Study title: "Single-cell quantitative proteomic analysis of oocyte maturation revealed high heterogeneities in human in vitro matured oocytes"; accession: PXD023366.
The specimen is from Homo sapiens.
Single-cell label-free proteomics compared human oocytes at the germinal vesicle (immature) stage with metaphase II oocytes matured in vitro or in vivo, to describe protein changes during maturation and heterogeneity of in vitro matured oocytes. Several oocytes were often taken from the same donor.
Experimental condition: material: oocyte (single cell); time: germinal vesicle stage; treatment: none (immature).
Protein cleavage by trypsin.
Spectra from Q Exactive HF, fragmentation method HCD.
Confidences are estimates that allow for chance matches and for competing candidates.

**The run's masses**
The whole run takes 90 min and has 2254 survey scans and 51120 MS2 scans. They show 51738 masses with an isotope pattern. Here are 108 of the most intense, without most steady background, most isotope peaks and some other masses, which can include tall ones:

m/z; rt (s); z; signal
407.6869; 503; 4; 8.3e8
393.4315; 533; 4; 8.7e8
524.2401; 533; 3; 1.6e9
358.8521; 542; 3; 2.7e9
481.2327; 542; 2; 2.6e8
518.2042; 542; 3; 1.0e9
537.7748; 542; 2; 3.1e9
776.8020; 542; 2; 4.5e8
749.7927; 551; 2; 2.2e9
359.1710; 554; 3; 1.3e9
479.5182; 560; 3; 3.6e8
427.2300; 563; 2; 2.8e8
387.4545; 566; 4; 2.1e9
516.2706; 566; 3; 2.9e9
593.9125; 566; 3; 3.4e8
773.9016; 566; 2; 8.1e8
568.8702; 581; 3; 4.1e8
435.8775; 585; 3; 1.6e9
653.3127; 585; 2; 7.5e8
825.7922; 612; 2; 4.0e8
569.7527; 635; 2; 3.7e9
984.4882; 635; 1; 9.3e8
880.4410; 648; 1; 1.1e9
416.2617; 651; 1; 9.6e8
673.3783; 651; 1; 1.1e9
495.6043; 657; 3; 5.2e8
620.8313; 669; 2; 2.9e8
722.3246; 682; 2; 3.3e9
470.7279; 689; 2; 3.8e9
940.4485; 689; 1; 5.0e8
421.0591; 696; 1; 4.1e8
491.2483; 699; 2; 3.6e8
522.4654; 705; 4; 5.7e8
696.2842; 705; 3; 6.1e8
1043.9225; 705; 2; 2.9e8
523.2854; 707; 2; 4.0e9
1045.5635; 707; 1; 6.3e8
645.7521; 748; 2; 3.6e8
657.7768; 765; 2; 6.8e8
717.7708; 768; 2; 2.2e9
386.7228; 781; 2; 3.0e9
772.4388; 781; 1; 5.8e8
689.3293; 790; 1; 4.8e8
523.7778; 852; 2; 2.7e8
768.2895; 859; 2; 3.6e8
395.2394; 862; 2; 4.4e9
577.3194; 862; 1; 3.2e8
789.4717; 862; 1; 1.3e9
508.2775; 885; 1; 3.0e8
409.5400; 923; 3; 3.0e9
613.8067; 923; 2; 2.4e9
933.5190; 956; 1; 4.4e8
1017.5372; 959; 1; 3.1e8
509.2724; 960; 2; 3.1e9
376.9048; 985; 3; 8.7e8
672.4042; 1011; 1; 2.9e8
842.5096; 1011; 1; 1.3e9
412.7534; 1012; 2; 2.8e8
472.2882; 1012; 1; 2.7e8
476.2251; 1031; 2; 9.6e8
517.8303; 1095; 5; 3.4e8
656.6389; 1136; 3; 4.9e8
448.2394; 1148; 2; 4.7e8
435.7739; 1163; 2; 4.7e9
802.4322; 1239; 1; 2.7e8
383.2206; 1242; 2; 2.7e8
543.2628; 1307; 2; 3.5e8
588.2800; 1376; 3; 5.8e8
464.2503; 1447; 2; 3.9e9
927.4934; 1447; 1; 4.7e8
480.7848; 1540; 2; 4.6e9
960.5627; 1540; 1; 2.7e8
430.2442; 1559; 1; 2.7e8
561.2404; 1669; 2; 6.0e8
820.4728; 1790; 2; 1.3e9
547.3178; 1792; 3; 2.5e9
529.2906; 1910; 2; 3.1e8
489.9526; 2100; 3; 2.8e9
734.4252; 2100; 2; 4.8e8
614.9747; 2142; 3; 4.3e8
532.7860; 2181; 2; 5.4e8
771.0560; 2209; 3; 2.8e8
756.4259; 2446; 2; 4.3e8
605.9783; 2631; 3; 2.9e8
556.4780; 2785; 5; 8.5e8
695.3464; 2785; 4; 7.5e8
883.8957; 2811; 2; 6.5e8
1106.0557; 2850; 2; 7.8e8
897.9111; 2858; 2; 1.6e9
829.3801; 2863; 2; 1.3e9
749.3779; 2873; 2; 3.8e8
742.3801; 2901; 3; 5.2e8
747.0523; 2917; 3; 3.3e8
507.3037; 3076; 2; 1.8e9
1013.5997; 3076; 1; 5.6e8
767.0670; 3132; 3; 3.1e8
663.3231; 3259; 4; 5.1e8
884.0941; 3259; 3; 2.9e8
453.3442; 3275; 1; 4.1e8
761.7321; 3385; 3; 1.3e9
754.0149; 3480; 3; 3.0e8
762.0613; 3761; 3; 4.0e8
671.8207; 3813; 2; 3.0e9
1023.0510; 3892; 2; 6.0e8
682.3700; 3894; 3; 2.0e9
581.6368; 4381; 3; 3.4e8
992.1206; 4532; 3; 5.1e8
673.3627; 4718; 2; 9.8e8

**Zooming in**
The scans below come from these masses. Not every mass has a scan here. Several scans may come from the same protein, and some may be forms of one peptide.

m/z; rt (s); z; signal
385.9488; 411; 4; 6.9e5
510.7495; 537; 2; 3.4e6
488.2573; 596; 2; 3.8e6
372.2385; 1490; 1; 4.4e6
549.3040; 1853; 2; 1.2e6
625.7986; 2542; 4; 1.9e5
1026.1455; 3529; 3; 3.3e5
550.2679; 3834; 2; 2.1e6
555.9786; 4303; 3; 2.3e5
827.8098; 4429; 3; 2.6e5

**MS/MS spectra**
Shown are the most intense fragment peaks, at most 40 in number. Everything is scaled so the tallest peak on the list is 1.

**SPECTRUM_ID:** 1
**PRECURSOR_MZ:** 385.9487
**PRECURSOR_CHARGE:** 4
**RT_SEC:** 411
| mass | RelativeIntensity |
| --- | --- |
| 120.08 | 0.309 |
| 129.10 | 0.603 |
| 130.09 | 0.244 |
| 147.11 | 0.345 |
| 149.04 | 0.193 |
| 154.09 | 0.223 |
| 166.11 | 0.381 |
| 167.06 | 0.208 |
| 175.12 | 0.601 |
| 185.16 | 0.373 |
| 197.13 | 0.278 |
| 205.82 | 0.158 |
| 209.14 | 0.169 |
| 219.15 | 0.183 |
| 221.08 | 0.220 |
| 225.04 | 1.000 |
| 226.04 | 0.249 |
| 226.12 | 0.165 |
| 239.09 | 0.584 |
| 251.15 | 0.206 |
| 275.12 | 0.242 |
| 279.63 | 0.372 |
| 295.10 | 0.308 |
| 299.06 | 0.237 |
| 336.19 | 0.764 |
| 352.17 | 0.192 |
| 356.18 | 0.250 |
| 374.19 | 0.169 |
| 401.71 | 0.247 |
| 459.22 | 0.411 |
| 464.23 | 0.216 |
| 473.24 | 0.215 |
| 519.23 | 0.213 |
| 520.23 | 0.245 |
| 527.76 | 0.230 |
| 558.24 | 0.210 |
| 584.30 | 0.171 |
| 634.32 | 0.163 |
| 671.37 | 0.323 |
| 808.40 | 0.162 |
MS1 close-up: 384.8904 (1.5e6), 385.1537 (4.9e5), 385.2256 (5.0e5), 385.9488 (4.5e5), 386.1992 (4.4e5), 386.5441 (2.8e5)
ID: HHVLHDQEVDRR
Assignment confidence: 0.99
Alternatives: nothing close
What each peak is:
- y1, 175.12
- y7++, 459.22
- y2++, 166.11
- b3-H2O, 356.18
- y6++, 401.71
- b2, 275.12
- y8++, 527.76
- y8+++, 352.17
- y9++, 584.30
- b3, 374.19

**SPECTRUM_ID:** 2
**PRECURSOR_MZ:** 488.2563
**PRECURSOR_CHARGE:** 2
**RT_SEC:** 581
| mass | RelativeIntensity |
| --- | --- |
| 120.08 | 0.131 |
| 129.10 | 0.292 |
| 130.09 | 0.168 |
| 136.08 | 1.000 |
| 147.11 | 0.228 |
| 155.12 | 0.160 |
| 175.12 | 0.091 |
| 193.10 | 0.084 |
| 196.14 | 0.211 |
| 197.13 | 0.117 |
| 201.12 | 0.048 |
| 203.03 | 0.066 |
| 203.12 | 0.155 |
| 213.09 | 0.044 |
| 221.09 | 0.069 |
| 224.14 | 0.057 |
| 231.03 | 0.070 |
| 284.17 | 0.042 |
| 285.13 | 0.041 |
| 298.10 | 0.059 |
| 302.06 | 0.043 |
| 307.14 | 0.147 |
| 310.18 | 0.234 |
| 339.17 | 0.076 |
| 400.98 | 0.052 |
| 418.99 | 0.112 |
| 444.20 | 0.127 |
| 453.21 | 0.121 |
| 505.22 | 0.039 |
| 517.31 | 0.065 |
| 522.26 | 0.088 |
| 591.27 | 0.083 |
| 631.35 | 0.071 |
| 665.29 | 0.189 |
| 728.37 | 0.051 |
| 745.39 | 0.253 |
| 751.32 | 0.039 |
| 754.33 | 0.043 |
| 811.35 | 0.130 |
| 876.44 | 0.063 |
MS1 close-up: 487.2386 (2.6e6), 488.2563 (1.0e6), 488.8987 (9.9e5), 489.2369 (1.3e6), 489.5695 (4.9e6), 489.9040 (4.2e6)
ID: VMNNSAALR
Assignment confidence: 0.90
Alternatives: nothing close
What each peak is:
- y7, 745.39
- a2, 203.12
- y1, 175.12
- y6, 631.35
- y5, 517.31
- y8, 876.44
- y7-NH3, 728.37

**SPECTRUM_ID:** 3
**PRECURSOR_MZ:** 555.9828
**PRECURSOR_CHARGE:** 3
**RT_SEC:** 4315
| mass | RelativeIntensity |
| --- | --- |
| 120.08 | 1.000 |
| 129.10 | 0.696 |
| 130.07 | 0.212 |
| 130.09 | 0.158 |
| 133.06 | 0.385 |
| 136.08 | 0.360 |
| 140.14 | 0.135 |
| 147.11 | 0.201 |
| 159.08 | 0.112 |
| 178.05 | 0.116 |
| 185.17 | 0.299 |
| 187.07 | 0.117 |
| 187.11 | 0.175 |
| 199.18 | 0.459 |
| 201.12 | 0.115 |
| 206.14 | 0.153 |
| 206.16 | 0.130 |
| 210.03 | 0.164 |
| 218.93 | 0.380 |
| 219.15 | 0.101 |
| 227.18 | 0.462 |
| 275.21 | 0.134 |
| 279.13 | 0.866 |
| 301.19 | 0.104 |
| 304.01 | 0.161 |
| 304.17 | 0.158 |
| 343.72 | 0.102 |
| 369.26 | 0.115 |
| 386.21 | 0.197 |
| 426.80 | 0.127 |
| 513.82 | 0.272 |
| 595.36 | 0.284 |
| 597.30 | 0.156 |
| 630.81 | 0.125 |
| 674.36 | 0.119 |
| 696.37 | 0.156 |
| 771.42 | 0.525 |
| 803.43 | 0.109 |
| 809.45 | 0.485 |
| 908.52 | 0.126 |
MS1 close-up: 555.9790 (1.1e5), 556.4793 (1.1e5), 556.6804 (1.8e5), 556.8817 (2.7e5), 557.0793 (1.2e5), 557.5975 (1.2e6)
ID: no reliable match

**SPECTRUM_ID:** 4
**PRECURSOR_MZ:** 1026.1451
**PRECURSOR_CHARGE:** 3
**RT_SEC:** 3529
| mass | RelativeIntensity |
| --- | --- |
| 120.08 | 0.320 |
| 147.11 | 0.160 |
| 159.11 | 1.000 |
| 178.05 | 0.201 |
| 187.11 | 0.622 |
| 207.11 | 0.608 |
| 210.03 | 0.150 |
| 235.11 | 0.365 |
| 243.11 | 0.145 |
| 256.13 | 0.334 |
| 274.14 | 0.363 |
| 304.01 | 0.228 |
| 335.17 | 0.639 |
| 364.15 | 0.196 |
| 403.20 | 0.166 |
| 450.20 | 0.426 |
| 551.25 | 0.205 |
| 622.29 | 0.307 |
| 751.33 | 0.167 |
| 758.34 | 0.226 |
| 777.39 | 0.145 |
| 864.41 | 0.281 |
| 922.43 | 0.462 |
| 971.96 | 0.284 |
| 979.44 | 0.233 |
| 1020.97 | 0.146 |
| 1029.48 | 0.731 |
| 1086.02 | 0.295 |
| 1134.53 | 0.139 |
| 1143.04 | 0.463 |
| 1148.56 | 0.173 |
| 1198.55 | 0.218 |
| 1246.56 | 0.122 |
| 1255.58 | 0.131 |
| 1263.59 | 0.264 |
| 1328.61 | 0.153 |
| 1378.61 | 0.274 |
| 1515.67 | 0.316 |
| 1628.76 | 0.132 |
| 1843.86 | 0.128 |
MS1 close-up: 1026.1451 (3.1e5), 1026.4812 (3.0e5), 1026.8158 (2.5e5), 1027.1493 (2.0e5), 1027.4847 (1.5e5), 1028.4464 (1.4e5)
ID: SVSFENQNIDVSQLHDNGIDLEATN(+0.98)GMK
Assignment confidence: 0.99
Alternatives: nothing close
What each peak is:
- a2, 159.11
- y19++, 1029.48
- y3, 335.17
- b2, 187.11
- internal SF-CO, 207.11
- y21++, 1143.04
- y17++, 922.43
- y4, 450.20
- internal SF, 235.11
- b3, 274.14
- b3-H2O, 256.13
- immonium F, 120.08
- y14, 1515.67
- y6, 622.29
- y20++, 1086.02
- y18++, 971.96
- y8, 864.41
- y13, 1378.61
- y12, 1263.59
- y9, 979.44
- y14++, 758.34
- y22-NH3++, 1198.55
- y5, 551.25
- internal SFE, 364.15
- y7, 751.33
- b4-H2O, 403.20
- y1, 147.11
- y24++, 1328.61
- y19-NH3++, 1020.97
- internal NQ, 243.11
- y21-NH3++, 1134.53
- y15, 1628.76
- y23-NH3++, 1255.58
- y17, 1843.86
- y12-NH3, 1246.56

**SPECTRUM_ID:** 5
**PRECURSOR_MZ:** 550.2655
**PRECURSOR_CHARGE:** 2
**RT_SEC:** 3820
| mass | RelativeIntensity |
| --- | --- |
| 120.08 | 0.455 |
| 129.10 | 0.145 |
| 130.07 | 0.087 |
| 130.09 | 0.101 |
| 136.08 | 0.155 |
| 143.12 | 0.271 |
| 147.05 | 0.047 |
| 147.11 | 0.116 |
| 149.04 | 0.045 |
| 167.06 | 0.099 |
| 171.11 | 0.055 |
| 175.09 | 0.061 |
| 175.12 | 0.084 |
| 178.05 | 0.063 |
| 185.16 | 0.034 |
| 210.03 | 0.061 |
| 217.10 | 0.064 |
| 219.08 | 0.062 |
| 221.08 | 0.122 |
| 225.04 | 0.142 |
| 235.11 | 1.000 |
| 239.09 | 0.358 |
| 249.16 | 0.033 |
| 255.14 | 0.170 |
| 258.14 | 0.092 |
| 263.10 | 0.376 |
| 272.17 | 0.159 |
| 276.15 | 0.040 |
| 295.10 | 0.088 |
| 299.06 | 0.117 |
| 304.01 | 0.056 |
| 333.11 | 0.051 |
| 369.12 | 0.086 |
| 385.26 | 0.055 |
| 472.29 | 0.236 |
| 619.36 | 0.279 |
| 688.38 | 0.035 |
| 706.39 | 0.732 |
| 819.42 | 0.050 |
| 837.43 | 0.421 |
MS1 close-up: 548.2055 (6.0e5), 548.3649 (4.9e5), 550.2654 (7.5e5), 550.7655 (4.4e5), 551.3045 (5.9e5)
ID: DFMSFSLPR
Assignment confidence: 0.99
Alternatives: nothing close
What each peak is:
- a2, 235.11
- y6, 706.39
- immonium F, 120.08
- y7, 837.43
- b2, 263.10
- y5, 619.36
- y4, 472.29
- y2-NH3, 255.14
- y2, 272.17
- y1, 175.12
- internal MS, 219.08
- y3, 385.26
- y7-H2O, 819.42
- y6-H2O, 688.38

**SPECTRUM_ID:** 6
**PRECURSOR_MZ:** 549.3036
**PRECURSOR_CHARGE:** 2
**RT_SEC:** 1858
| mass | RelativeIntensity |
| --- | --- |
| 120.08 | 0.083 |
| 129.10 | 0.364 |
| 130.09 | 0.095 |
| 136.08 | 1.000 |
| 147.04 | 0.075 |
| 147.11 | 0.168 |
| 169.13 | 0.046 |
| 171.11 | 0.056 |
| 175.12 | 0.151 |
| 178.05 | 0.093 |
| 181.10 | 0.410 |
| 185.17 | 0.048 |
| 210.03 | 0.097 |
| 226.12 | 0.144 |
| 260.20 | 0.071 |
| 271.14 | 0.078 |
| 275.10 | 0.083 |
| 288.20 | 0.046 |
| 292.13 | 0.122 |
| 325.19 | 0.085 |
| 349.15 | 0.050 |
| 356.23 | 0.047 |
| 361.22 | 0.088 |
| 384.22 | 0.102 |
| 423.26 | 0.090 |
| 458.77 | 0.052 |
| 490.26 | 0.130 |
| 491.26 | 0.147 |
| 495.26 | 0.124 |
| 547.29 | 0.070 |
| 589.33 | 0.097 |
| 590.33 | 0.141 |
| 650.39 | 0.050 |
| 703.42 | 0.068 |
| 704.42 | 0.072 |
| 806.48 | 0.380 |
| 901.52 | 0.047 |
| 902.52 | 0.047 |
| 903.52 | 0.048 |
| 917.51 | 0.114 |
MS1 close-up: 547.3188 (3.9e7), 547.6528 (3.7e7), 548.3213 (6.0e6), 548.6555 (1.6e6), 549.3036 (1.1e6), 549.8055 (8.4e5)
ID: YQGVNLYIK
Assignment confidence: 0.99
Alternatives: nothing close
What each peak is:
- immonium Y, 136.08
- y7, 806.48
- y1-H2O, 129.10
- y1, 147.11
- b2, 292.13
- y8-NH3, 917.51
- internal GVNL, 384.22
- y1-NH3, 130.09
- y3, 423.26
- b2-NH3, 275.10
- internal GVN, 271.14
- y2, 260.20
- y5, 650.39
- b3, 349.15

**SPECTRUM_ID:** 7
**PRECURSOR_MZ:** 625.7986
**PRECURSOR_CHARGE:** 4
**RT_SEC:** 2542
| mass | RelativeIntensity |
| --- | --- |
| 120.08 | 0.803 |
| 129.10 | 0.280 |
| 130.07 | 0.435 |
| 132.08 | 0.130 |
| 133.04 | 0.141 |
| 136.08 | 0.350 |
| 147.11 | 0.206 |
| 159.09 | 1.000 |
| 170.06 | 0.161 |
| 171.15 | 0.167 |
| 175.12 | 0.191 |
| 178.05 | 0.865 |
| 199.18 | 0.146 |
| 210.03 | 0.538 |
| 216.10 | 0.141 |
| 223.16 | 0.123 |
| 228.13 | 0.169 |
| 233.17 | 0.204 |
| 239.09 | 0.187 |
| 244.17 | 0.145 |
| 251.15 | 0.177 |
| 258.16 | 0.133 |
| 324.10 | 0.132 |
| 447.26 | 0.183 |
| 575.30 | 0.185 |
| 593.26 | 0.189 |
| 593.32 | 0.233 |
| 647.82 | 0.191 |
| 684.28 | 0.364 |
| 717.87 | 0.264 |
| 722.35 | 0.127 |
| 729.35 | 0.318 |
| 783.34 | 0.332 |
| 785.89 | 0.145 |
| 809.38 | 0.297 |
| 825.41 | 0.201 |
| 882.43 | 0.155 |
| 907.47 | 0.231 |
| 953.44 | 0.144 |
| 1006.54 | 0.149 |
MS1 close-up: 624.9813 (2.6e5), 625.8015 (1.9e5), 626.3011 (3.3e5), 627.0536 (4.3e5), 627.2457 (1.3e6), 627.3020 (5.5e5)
ID: HISEGC(+57.02)VFIYC(+57.02)QVGEKPYWK
Assignment confidence: 0.99
Alternatives: nothing close
What each peak is:
- immonium W, 159.09
- immonium F, 120.08
- b6, 684.28
- immonium Y, 136.08
- b7, 783.34
- y11++, 729.35
- y1-H2O, 129.10
- y7, 907.47
- y1, 147.11
- y10++, 647.82
- y4-H2O, 575.30
- b2, 251.15
- internal QV, 228.13
- y8, 1006.54
- y12++, 785.89
- immonium C(cam), 133.04
- internal YC(+57.02), 324.10
- a2, 223.16

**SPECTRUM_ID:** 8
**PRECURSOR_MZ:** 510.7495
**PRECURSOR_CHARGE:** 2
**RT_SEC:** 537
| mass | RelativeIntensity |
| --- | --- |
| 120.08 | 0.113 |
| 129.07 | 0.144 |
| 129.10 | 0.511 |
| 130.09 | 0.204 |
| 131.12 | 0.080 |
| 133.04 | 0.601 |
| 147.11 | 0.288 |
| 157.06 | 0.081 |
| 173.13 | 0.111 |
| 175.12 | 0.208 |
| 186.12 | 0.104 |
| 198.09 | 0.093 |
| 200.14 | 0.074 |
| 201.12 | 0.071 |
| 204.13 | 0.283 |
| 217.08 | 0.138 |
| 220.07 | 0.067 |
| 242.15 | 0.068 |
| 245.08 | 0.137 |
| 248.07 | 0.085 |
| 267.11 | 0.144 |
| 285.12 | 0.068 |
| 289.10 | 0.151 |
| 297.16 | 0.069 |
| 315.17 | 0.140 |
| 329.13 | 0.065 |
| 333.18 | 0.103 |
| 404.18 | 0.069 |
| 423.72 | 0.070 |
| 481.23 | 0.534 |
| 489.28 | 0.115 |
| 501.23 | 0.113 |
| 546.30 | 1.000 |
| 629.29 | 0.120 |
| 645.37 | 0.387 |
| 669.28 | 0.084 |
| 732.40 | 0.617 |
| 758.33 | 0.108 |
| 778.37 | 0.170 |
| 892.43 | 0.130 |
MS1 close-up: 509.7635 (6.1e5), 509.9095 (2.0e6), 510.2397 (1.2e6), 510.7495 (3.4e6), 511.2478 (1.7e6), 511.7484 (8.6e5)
ID: GAC(+57.02)SVGTNVR
Assignment confidence: 0.99
Alternatives: nothing close
What each peak is:
- y5, 546.30
- y7, 732.40
- immonium C(cam), 133.04
- y6, 645.37
- y1, 175.12
- b3, 289.10
- b2, 129.07
- internal TNV, 315.17
- y8, 892.43
- y4, 489.28
- internal TNV-H2O, 297.16

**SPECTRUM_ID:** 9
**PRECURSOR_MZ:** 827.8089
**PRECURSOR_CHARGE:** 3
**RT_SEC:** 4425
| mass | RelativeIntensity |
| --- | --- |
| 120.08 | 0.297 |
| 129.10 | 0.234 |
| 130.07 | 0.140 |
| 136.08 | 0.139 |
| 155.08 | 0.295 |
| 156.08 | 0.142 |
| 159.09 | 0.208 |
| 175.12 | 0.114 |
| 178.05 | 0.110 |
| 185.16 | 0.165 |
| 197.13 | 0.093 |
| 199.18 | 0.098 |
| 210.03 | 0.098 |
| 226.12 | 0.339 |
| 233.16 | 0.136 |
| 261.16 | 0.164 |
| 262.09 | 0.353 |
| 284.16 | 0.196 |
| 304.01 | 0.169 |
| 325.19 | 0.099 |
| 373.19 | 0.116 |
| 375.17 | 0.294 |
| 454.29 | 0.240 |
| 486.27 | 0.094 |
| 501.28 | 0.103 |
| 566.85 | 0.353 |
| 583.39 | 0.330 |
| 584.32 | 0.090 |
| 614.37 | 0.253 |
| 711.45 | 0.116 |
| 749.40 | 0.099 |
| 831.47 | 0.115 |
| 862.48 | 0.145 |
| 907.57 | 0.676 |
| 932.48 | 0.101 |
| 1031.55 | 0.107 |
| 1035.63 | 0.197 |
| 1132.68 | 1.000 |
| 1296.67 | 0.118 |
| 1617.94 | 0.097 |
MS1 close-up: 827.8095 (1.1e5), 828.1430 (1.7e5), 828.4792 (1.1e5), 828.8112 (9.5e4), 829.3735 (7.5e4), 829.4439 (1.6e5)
ID: TC(+57.02)LITFKPGAFIPGAPVQPVVLR
Assignment confidence: 0.90
Alternatives: nothing close
What each peak is:
- y11, 1132.68
- y8, 907.57
- y11++, 566.85
- b2, 262.09
- internal QP, 226.12
- y5, 583.39
- immonium F, 120.08
- internal PG, 155.08
- b3, 375.17
- y8++, 454.29
- y10, 1035.63
- internal FI, 261.16
- internal FI-CO, 233.16
- internal PGAF, 373.19
- y6, 711.45
- y1, 175.12
- internal PVQ, 325.19
- y16, 1617.94
- internal PGAFI, 486.27
- internal PV, 197.13

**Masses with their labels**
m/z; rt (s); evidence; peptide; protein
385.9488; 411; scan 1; HHVLHDQEVDRR; OGDHL
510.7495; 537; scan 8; GAC(+57.02)SVGTNVR; TBCD
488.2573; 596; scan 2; VMNNSAALR; ZP2
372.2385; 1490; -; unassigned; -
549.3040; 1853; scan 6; YQGVNLYIK; PABPC4
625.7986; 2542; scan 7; HISEGC(+57.02)VFIYC(+57.02)QVGEKPYWK; TXNDC17
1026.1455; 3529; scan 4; SVSFENQNIDVSQLHDNGIDLEATN(+0.98)GMK; ZP2
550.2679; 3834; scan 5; DFMSFSLPR; ZP2
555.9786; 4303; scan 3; unassigned; -
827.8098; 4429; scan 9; TC(+57.02)LITFKPGAFIPGAPVQPVVLR; LPCAT1

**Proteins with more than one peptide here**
- Scans 2, 4 and 5: 3 peptides of Zona pellucida sperm-binding protein 2 (ZP2, Q05996). These scans cover residues 120-128, 158-166 and 286-313 of its 745 residues.